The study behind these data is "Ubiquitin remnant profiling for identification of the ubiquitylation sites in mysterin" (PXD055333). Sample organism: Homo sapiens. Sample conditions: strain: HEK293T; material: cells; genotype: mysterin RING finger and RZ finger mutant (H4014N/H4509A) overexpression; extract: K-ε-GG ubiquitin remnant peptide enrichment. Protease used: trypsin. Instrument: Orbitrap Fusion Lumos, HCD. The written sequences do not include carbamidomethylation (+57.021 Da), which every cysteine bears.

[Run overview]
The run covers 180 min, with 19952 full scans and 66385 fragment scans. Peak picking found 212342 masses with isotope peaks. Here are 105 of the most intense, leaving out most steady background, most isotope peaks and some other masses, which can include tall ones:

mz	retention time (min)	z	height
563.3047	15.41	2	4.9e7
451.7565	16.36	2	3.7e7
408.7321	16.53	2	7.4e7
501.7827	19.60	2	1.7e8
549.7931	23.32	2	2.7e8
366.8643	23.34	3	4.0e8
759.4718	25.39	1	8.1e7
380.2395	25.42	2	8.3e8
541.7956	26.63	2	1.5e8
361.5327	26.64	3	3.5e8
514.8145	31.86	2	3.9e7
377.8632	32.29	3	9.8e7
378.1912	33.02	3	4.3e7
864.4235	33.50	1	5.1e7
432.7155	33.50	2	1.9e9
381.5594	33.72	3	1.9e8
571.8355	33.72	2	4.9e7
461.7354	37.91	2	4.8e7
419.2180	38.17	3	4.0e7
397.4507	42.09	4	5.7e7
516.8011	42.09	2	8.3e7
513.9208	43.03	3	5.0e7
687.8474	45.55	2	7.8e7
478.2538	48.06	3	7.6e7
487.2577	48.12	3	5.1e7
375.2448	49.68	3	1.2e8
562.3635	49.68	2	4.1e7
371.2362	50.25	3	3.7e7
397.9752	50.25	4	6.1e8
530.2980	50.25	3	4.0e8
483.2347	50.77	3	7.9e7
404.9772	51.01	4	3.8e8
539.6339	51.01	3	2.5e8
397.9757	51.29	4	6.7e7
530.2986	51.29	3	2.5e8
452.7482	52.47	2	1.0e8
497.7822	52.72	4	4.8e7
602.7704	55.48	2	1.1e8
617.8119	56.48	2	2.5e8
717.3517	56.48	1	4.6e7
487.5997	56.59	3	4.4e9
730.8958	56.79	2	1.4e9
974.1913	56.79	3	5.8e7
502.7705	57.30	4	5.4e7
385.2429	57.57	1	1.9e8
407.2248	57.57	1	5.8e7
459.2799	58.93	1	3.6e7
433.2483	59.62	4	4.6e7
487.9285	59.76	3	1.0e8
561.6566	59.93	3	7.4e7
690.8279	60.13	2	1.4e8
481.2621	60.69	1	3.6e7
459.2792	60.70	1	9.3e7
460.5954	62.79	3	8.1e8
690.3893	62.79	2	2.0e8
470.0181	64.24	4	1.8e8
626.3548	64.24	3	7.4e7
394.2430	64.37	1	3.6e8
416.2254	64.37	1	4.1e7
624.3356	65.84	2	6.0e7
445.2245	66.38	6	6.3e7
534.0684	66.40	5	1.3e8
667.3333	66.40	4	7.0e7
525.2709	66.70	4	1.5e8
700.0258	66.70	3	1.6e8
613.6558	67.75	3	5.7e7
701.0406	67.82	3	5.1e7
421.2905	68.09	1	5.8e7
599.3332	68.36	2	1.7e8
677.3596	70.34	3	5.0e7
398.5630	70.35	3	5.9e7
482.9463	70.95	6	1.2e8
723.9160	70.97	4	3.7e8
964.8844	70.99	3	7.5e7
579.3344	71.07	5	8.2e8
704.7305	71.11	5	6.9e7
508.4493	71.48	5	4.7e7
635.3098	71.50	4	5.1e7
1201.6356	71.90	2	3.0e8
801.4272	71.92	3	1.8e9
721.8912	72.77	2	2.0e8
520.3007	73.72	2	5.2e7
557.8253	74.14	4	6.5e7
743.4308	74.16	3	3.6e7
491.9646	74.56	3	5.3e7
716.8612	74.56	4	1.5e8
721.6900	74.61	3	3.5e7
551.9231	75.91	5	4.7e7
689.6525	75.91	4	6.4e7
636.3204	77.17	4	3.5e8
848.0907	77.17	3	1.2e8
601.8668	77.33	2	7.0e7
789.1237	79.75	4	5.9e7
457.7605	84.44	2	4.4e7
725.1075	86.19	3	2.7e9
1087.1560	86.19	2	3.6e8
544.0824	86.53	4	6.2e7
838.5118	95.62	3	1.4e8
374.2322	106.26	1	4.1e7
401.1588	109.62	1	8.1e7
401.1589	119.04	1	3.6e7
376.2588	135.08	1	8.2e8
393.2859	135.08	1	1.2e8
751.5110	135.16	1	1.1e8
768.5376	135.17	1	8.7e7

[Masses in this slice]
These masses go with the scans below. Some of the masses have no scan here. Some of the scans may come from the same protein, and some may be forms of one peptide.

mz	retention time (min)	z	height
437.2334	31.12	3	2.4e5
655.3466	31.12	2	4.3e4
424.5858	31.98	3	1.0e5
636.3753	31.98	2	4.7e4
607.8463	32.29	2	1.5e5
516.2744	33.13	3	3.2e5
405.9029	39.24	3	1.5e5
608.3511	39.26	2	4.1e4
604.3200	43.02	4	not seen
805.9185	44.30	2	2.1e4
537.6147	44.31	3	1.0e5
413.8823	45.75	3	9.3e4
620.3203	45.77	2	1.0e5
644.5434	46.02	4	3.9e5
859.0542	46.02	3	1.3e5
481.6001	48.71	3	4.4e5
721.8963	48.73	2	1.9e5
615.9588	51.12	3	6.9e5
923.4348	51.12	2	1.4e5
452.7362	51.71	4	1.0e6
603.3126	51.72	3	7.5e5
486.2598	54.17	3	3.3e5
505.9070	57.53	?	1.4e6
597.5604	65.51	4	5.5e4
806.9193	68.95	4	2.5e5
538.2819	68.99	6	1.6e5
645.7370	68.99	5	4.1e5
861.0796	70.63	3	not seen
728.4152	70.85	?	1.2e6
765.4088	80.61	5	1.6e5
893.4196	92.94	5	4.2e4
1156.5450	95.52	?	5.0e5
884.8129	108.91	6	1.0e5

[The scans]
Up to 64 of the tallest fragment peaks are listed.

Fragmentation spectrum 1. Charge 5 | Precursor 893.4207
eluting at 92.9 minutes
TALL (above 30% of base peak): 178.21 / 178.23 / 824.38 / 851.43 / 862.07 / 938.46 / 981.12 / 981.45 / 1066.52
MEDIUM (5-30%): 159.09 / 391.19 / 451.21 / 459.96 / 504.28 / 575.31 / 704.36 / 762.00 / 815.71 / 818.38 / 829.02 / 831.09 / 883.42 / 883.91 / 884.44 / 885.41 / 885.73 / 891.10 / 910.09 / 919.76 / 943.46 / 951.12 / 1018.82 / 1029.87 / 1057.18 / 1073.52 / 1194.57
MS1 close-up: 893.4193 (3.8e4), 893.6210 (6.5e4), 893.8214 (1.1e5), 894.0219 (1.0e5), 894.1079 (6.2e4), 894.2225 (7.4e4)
Assignment: QTGRPEMVVGWYHSHPGFGCWLSGVDINTQQSFEALSER 90%
Matched peaks:
- 159.09: imm W
- 391.19: y3
- 504.28: y4
- 575.31: y5
- 704.36: y6
- 762.00: b20(3+)
- 851.43: y7
- 883.42: b15(2+)
- 938.46: y8
- 981.12: b26(3+)
- 981.45: b26(3+) isotope
- 1018.82: b27(3+)
- 1066.52: y9
- 1194.57: y10

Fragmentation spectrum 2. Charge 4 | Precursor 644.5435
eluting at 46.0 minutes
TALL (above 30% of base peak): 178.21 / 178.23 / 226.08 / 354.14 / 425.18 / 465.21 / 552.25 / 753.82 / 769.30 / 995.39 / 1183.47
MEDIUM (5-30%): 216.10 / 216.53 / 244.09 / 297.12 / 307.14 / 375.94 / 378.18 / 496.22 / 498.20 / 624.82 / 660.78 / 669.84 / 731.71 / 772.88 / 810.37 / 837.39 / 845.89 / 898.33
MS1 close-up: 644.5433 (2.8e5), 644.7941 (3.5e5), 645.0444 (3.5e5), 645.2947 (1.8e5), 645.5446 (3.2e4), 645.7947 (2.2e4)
Assignment: ENAGAAEK[+114.0429]AISVHSTPEGCSSACK 99%
Matched peaks:
- 216.10: a2
- 226.08: b2-H2O
- 244.09: b2
- 297.12: b3-H2O
- 307.14: y2
- 354.14: b4-H2O
- 378.18: y3
- 425.18: b5-H2O
- 465.21: y4
- 496.22: b6-H2O
- 498.20: y9(2+)
- 552.25: y5
- 660.78: y12(2+)
- 753.82: y14(2+)
- 769.30: y7
- 810.37: y15(2+)
- 845.89: y16(2+)
- 898.33: y8
- 995.39: y9
- 1183.47: y11

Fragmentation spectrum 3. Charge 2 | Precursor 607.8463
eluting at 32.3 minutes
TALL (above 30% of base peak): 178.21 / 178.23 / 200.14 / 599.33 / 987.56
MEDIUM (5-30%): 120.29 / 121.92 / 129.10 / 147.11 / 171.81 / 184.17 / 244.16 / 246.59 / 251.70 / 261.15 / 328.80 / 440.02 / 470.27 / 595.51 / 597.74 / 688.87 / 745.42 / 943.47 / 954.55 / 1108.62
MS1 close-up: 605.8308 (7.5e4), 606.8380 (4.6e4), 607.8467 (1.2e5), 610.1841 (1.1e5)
Assignment: NLK[+114.0429]NKIENK 45%; else NLK[+114.0429]NKLENK 45%; else NLKNK[+114.0429]IENK 5%
Matched peaks (best match):
- 129.10: y1-H2O
- 147.11: y1
- 200.14: a2
- 261.15: y2
- 470.27: b3
- 599.33: prec-NH3(2+)
- 745.42: y6
- 954.55: b7
- 987.56: y7

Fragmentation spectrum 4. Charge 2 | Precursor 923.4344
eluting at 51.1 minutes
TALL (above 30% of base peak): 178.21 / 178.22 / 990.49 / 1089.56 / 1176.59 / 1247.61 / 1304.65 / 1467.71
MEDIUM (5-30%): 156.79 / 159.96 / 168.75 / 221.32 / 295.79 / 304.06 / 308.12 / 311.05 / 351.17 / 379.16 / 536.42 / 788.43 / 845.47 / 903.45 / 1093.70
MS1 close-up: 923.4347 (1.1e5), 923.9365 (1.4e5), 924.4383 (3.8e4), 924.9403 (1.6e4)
Assignment: YSGAYGASVSDEELK[+114.0429]R 99%
Matched peaks:
- 308.12: b3
- 351.17: a4
- 379.16: b4
- 788.43: y5
- 903.45: y6
- 990.49: y7
- 1089.56: y8
- 1176.59: y9
- 1247.61: y10
- 1304.65: y11
- 1467.71: y12

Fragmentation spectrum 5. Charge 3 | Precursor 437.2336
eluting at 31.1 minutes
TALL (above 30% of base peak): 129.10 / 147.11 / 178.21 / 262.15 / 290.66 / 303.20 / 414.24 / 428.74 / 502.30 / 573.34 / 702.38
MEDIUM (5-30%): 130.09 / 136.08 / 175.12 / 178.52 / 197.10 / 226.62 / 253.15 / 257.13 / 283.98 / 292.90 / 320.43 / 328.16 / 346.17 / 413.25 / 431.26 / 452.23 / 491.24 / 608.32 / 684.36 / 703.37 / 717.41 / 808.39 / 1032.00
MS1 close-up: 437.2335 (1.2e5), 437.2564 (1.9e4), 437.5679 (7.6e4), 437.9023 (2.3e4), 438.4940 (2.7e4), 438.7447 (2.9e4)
Assignment: HK[+114.0429]EVEAAQGVK 99%
Matched peaks:
- 129.10: y1-H2O
- 130.09: y1-NH3
- 147.11: y1
- 303.20: y3
- 328.16: int. AAQG
- 413.25: y4-H2O
- 414.24: y4-NH3
- 431.26: y4
- 491.24: b3-H2O
- 502.30: y5
- 573.34: y6
- 608.32: b4
- 684.36: y7-H2O
- 702.38: y7
- 808.39: b6

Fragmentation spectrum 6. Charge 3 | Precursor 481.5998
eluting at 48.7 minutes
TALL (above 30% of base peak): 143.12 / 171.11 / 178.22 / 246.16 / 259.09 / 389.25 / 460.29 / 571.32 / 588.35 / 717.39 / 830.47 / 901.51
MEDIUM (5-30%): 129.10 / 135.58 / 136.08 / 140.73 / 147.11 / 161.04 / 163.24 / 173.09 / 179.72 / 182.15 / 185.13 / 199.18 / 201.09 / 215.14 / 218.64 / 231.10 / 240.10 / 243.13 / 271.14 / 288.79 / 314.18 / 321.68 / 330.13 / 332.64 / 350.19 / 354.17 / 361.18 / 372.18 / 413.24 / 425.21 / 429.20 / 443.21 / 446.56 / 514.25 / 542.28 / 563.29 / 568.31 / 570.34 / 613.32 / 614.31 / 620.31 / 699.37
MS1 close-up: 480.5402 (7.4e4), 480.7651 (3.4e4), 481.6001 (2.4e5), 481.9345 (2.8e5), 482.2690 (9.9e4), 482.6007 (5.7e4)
Assignment: VAEELALEQAK[+114.0429]K 99%
Matched peaks:
- 129.10: y1-H2O
- 143.12: a2
- 147.11: y1
- 171.11: b2
- 173.09: int. AE-CO
- 185.13: int. LA
- 201.09: int. AE
- 215.14: int. EL-CO
- 231.10: int. EE-CO
- 243.13: int. EL
- 259.09: int. EE
- 330.13: int. AEE
- 350.19: y5-H2O(2+)
- 354.17: int. EEL-H2O
- 372.18: int. EEL
- 389.25: y2
- 429.20: b4
- 460.29: y3
- 542.28: b5
- 570.34: y4-H2O
- 571.32: y4-NH3
- 588.35: y4
- 613.32: b6
- 699.37: y5-H2O
- 717.39: y5
- 830.47: y6
- 901.51: y7

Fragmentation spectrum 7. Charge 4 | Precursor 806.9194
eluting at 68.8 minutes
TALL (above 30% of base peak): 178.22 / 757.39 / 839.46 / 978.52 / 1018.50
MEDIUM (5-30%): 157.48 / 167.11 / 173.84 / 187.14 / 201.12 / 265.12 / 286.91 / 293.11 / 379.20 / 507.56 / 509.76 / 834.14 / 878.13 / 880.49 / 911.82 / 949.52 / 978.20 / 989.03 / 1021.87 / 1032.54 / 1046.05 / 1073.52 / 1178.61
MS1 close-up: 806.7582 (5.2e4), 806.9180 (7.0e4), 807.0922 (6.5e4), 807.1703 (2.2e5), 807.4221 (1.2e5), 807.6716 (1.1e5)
Assignment: YESLTDPSKLDSGK[+114.0429]ELHINLIPNKQDR 35%; else YESLTDPSK[+114.0429]LDSGKELHINLIPNKQDR 25%
These differ only in where the modification sits.
Matched peaks (best match):
- 265.12: a2
- 293.11: b2
- 379.20: y6(2+)
- 757.39: y6
- 839.46: y21(3+)
- 978.20: y25(3+)
- 1046.05: y17(2+)

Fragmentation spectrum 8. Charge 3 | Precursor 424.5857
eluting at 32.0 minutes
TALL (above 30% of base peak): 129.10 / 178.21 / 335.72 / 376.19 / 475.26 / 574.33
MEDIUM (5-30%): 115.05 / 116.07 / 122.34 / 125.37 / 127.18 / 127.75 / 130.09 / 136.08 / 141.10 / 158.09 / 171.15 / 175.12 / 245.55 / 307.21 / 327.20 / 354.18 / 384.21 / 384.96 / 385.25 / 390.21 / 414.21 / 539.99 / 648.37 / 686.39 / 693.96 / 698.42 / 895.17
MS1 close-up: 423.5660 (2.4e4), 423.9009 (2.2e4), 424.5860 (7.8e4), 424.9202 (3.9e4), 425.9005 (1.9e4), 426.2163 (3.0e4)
Assignment: KVEK[+114.0429]VVVSNR 85%
Matched peaks:
- 158.09: y1-NH3
- 175.12: y1
- 376.19: y3
- 385.25: int. VVVS
- 475.26: y4
- 574.33: y5
- 698.42: b5

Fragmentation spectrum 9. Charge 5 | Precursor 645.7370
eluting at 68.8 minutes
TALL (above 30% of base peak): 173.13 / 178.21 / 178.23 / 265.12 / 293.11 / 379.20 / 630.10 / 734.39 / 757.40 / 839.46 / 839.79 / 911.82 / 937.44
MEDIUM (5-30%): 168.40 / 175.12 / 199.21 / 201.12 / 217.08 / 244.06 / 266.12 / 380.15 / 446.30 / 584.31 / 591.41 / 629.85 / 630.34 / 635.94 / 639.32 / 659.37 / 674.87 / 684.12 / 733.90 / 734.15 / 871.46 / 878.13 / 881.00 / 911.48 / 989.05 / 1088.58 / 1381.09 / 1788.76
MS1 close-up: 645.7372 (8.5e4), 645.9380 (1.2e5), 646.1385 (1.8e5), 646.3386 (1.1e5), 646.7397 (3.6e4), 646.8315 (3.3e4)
Assignment: YESLTDPSKLDSGK[+114.0429]ELHINLIPNKQDR 50%; else YESLTDPSK[+114.0429]LDSGKELHINLIPNKQDR 40%
These differ only in where the modification sits.
Matched peaks (best match):
- 175.12: y1
- 265.12: a2
- 293.11: b2
- 379.20: y6(2+)
- 380.15: b3
- 659.37: y16(3+)
- 757.40: y6
- 839.46: y21(3+)
- 839.79: y21(3+) isotope
- 911.48: y23(3+)
- 911.82: y23(3+) isotope

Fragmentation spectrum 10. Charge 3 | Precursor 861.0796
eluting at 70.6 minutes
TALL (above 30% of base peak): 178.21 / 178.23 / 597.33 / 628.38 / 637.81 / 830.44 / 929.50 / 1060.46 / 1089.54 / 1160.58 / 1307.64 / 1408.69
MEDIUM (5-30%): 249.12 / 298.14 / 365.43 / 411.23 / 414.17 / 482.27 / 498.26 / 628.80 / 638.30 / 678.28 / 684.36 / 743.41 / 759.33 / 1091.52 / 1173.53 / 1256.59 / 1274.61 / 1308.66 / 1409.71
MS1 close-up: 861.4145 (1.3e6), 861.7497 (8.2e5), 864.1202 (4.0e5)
Assignment: TPAEVVSTCDITFACVSDPK[+114.0429]AAK 95%
Matched peaks:
- 249.12: int. TF
- 298.14: int. PAE
- 411.23: int. PK[+114.0429]A
- 498.26: b5
- 597.33: b6
- 628.38: y5
- 684.36: b7
- 743.41: y6
- 830.44: y7
- 929.50: y8
- 1060.46: b10
- 1089.54: y9
- 1160.58: y10
- 1173.53: b11
- 1256.59: b12-H2O
- 1274.61: b12
- 1307.64: y11
- 1408.69: y12

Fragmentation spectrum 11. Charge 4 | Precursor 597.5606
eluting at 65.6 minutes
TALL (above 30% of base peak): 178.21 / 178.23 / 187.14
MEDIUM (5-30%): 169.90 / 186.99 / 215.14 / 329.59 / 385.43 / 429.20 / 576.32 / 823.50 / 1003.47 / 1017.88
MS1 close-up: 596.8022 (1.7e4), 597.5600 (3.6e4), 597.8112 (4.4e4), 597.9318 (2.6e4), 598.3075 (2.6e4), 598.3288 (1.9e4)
Assignment: TLVSVTK[+114.0429]EGLELPEDEEEKK 55%; else TLVSVTKEGLELPEDEEEK[+114.0429]K 5%
These differ only in where the modification sits.
Matched peaks (best match):
- 187.14: a2
- 215.14: b2
- 1003.47: y8

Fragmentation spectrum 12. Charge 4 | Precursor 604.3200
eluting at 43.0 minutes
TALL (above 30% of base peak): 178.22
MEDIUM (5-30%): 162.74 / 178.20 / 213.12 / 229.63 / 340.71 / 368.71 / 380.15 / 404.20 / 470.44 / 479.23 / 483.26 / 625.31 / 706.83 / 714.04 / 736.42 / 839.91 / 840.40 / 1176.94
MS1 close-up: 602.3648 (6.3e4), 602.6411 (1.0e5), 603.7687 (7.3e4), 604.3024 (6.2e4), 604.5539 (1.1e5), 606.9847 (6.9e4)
Assignment: unknown

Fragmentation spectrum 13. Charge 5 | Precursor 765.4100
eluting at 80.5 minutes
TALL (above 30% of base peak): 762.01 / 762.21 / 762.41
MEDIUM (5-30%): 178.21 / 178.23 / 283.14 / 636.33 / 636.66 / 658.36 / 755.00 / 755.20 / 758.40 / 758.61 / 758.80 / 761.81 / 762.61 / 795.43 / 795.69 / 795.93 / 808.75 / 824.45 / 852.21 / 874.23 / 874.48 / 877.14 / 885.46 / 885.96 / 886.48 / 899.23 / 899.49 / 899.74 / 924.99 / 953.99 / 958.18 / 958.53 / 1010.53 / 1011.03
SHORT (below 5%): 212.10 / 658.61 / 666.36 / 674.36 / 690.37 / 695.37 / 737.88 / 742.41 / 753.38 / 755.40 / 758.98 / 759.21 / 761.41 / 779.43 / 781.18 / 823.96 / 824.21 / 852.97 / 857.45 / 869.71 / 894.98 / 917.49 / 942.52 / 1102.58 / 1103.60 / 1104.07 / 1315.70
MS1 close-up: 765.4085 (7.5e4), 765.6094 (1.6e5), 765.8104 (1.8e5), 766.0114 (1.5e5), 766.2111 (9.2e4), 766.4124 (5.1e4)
Assignment: QTTSNLGHLNKPSIQALIHGLNRHYYSITINYR 60%
Matched peaks:
- 212.10: b2-H2O
- 636.33: y15(3+)
- 636.66: y15(3+) isotope
- 666.36: y5
- 761.81: prec-H2O(5+)
- 762.01: prec-NH3(5+)
- 762.21: prec-NH3(5+) isotope
- 762.41: y6-NH3
- 877.14: y22(3+)
- 885.46: y14(2+)
- 885.96: y14(2+) isotope
- 953.99: y15(2+)
- 1010.53: y16(2+)
- 1011.03: y16(2+) isotope

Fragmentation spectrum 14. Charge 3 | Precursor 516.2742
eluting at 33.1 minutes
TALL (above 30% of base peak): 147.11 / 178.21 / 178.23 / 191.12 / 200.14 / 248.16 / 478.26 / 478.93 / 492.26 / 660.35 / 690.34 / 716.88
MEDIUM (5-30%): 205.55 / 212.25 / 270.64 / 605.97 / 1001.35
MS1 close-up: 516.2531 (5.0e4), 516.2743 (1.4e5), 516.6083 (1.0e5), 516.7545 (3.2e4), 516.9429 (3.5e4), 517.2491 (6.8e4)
Assignment: NLK[+114.0429]KVEQDTETK 70%; else NLKK[+114.0429]VEQDTETK 20%
These differ only in where the modification sits.
Matched peaks (best match):
- 147.11: y1
- 200.14: a2
- 248.16: y2
- 478.26: y4
- 660.35: y10(2+)
- 716.88: y11(2+)

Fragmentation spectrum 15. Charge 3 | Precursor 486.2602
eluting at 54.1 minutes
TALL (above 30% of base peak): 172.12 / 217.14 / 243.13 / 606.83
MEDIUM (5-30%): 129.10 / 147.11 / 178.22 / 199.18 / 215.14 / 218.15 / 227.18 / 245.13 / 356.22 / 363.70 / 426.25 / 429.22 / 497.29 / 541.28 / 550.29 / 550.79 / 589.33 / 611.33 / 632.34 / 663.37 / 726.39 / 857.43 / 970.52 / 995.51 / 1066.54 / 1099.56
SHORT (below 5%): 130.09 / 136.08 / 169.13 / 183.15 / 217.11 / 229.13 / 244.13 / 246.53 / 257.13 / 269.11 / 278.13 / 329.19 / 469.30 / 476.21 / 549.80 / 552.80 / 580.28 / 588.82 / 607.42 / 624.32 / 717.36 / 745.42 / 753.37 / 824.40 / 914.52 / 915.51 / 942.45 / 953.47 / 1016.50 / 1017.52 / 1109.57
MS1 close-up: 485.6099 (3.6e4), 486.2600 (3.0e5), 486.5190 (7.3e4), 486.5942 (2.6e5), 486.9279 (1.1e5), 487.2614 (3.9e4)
Assignment: MILEIMHK[+114.0429]EAK 99%
Matched peaks:
- 129.10: y1-H2O
- 130.09: y1-NH3
- 147.11: y1
- 199.18: int. IL-CO
- 215.14: int. LE-CO
- 217.14: a2
- 218.15: y2
- 227.18: int. IL
- 243.13: int. LE
- 245.13: b2
- 269.11: int. MH
- 329.19: y3-H2O
- 356.22: int. ILE
- 363.70: y5(2+)
- 429.22: y6(2+)
- 541.28: y8-H2O(2+)
- 550.29: y8(2+)
- 550.79: y8(2+) isotope
- 589.33: y4
- 606.83: y9(2+)
- 663.37: y10(2+)
- 726.39: y5
- 857.43: y6
- 970.52: y7
- 1099.56: y8

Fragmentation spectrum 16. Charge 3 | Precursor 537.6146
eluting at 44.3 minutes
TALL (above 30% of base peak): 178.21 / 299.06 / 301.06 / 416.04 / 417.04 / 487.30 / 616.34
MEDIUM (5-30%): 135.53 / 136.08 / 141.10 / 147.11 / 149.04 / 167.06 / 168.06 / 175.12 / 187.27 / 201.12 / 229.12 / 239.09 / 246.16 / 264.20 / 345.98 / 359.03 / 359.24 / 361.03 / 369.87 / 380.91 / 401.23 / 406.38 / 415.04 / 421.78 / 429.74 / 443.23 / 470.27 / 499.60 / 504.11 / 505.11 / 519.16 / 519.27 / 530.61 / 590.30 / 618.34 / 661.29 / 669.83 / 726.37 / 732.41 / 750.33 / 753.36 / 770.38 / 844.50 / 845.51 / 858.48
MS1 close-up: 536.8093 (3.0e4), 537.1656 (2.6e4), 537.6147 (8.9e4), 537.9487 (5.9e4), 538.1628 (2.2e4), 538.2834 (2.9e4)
Assignment: KQDAFYK[+114.0429]EQLAR 99%
Matched peaks:
- 136.08: imm Y
- 175.12: y1
- 246.16: y2
- 359.24: y3
- 429.74: y6(2+)
- 443.23: b4
- 470.27: y4-NH3
- 487.30: y4
- 590.30: b5
- 616.34: y5
- 753.36: b6
- 858.48: y6

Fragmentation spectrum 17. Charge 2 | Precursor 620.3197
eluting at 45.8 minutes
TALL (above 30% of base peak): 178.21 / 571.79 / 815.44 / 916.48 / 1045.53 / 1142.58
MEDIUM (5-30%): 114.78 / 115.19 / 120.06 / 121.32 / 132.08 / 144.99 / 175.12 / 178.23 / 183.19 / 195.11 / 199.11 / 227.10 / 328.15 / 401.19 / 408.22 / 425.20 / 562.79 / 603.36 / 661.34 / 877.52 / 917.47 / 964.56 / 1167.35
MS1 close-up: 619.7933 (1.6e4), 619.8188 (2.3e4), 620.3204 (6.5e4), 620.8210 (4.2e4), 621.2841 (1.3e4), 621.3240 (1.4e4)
Assignment: PPETPDSK[+114.0429]VR 99%
Matched peaks:
- 175.12: y1
- 195.11: b2
- 199.11: int. TP
- 227.10: int. PE
- 328.15: int. PET
- 408.22: y6(2+)
- 425.20: b4
- 562.79: y9-H2O(2+)
- 571.79: y9(2+)
- 603.36: y4
- 815.44: y6
- 916.48: y7
- 1045.53: y8
- 1142.58: y9

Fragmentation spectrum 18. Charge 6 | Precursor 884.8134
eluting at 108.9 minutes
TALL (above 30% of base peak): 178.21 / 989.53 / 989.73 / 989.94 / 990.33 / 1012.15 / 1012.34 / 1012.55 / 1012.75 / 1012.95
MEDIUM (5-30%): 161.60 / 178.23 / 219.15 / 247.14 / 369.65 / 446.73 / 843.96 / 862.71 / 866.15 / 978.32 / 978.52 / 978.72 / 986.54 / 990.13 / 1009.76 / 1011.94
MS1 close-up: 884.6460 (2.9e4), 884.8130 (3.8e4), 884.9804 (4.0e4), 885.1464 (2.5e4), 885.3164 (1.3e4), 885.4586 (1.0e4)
Assignment: none found

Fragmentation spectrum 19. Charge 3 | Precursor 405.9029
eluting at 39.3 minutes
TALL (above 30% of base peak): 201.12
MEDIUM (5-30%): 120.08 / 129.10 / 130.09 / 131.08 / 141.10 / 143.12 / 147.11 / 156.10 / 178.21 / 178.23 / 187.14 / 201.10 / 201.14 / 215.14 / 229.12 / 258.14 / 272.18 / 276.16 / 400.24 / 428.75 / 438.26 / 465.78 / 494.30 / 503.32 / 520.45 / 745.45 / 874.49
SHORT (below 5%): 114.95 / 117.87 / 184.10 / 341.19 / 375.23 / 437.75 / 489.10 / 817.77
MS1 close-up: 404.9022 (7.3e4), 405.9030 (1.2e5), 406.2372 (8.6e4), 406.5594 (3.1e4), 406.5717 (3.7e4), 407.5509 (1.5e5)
Assignment: DILEK[+114.0429]KVEK 95%
Matched peaks:
- 129.10: y1-H2O
- 130.09: y1-NH3
- 147.11: y1
- 201.12: a2
- 229.12: b2
- 258.14: y2-H2O
- 276.16: y2
- 375.23: y3
- 428.75: y6-H2O(2+)
- 437.75: y6(2+)
- 494.30: y7(2+)
- 503.32: y4
- 745.45: y5
- 874.49: y6

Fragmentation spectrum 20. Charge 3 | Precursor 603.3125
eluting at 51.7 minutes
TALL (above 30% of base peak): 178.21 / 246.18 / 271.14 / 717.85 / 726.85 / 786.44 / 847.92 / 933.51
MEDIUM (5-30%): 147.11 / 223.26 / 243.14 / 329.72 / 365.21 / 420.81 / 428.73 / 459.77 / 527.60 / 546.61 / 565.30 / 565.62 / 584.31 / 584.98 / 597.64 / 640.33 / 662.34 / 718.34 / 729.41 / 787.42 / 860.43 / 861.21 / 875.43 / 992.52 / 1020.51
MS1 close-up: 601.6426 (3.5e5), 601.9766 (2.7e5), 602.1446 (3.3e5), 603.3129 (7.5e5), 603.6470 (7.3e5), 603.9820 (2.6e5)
Assignment: LK[+114.0429]EENFFGPKEEVK 99%
Matched peaks:
- 147.11: y1
- 243.14: b3(2+)
- 246.18: y2
- 365.21: y6(2+)
- 565.62: y13(3+)
- 597.64: prec-NH3(3+)
- 662.34: y11(2+)
- 717.85: y12-H2O(2+)
- 718.34: y12-NH3(2+)
- 726.85: y12(2+)
- 729.41: y6
- 786.44: y7
- 847.92: y13(2+)
- 875.43: b6
- 933.51: y8

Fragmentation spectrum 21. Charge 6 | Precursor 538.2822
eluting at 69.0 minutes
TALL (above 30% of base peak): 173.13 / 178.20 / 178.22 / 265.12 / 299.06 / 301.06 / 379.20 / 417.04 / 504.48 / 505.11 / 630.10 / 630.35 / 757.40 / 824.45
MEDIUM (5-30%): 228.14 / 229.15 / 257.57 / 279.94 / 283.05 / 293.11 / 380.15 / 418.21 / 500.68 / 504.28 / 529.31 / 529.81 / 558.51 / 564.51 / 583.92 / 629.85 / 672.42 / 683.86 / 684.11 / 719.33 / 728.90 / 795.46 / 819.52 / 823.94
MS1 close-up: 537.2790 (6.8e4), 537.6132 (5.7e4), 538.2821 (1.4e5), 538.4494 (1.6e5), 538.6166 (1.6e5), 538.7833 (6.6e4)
Assignment: YESLTDPSKLDSGK[+114.0429]ELHINLIPNKQDR 30%; else YESLTDPSK[+114.0429]LDSGKELHINLIPNKQDR 25%
These differ only in where the modification sits.
Matched peaks (best match):
- 265.12: a2
- 293.11: b2
- 379.20: y6(2+)
- 380.15: b3
- 630.35: y15(3+)
- 757.40: y6

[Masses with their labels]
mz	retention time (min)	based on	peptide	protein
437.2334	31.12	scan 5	HK[+114.0429]EVEAAQGVK	EIF5B
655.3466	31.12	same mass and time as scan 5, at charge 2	HK[+114.0429]EVEAAQGVK	EIF5B
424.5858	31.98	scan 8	KVEK[+114.0429]VVVSNR	HSP90AA1
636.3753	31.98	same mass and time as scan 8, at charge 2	KVEK[+114.0429]VVVSNR	HSP90AA1
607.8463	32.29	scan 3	NLK[+114.0429]NKIENK (site uncertain)	ARL6IP5 (or a close relative)
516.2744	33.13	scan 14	NLK[+114.0429]KVEQDTETK (site uncertain)	IGF2BP1
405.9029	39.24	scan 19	DILEK[+114.0429]KVEK	HSP90AA1
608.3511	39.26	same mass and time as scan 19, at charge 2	DILEK[+114.0429]KVEK	HSP90AA1
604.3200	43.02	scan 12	unknown	-
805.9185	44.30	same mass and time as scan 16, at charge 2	KQDAFYK[+114.0429]EQLAR	CHCHD3
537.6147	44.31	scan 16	KQDAFYK[+114.0429]EQLAR	CHCHD3
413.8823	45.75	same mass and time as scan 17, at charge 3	PPETPDSK[+114.0429]VR	IGF2BP1
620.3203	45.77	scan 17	PPETPDSK[+114.0429]VR	IGF2BP1
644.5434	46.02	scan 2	ENAGAAEK[+114.0429]AISVHSTPEGCSSACK	IGF2BP1
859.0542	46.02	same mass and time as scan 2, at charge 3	ENAGAAEK[+114.0429]AISVHSTPEGCSSACK	IGF2BP1
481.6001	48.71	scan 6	VAEELALEQAK[+114.0429]K	CHCHD3
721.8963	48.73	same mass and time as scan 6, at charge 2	VAEELALEQAK[+114.0429]K	CHCHD3
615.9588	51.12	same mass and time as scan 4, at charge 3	YSGAYGASVSDEELK[+114.0429]R	CHCHD3
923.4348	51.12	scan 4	YSGAYGASVSDEELK[+114.0429]R	CHCHD3
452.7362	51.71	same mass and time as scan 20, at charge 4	LK[+114.0429]EENFFGPKEEVK	IGF2BP1
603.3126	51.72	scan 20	LK[+114.0429]EENFFGPKEEVK	IGF2BP1
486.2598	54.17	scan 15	MILEIMHK[+114.0429]EAK	IGF2BP1
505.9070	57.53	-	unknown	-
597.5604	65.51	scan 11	TLVSVTK[+114.0429]EGLELPEDEEEKK (uncertain)	HSP90AA1, if the peptide is right
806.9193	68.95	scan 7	YESLTDPSKLDSGK[+114.0429]ELHINLIPNKQDR (only a guess)	HSP90AA1, if the peptide is right
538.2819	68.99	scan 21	YESLTDPSKLDSGK[+114.0429]ELHINLIPNKQDR (only a guess)	HSP90AA1, if the peptide is right
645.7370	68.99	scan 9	YESLTDPSKLDSGK[+114.0429]ELHINLIPNKQDR (site uncertain)	HSP90AA1
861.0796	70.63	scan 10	TPAEVVSTCDITFACVSDPK[+114.0429]AAK	GLYR1
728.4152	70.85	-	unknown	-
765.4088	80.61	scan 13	QTTSNLGHLNKPSIQALIHGLNRHYYSITINYR (uncertain)	PSMD14, if the peptide is right
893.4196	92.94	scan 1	QTGRPEMVVGWYHSHPGFGCWLSGVDINTQQSFEALSER	PSMD14
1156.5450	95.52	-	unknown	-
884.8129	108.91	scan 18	unknown	-

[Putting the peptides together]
- Scans 2, 14, 15, 17 and 20: 5 peptides of Insulin-like growth factor 2 mRNA-binding protein 1 (IGF2BP1, Q9NZI8). These scans cover residues 235-269, 298-309, 443-452 and 474-487 of its 577 residues.
- Scans 4, 6 and 16: 3 peptides of MICOS complex subunit MIC19 (CHCHD3, Q9NX63). These scans cover residues 49-64, 66-77 and 136-147 of its 227 residues.
- Scans 8, 9 and 19: 3 peptides of Heat shock protein HSP 90-alpha (HSP90AA1, P07900). These scans cover residues 61-87 and 577-591 of its 732 residues. Scans 7, 11 and 21 may belong here too.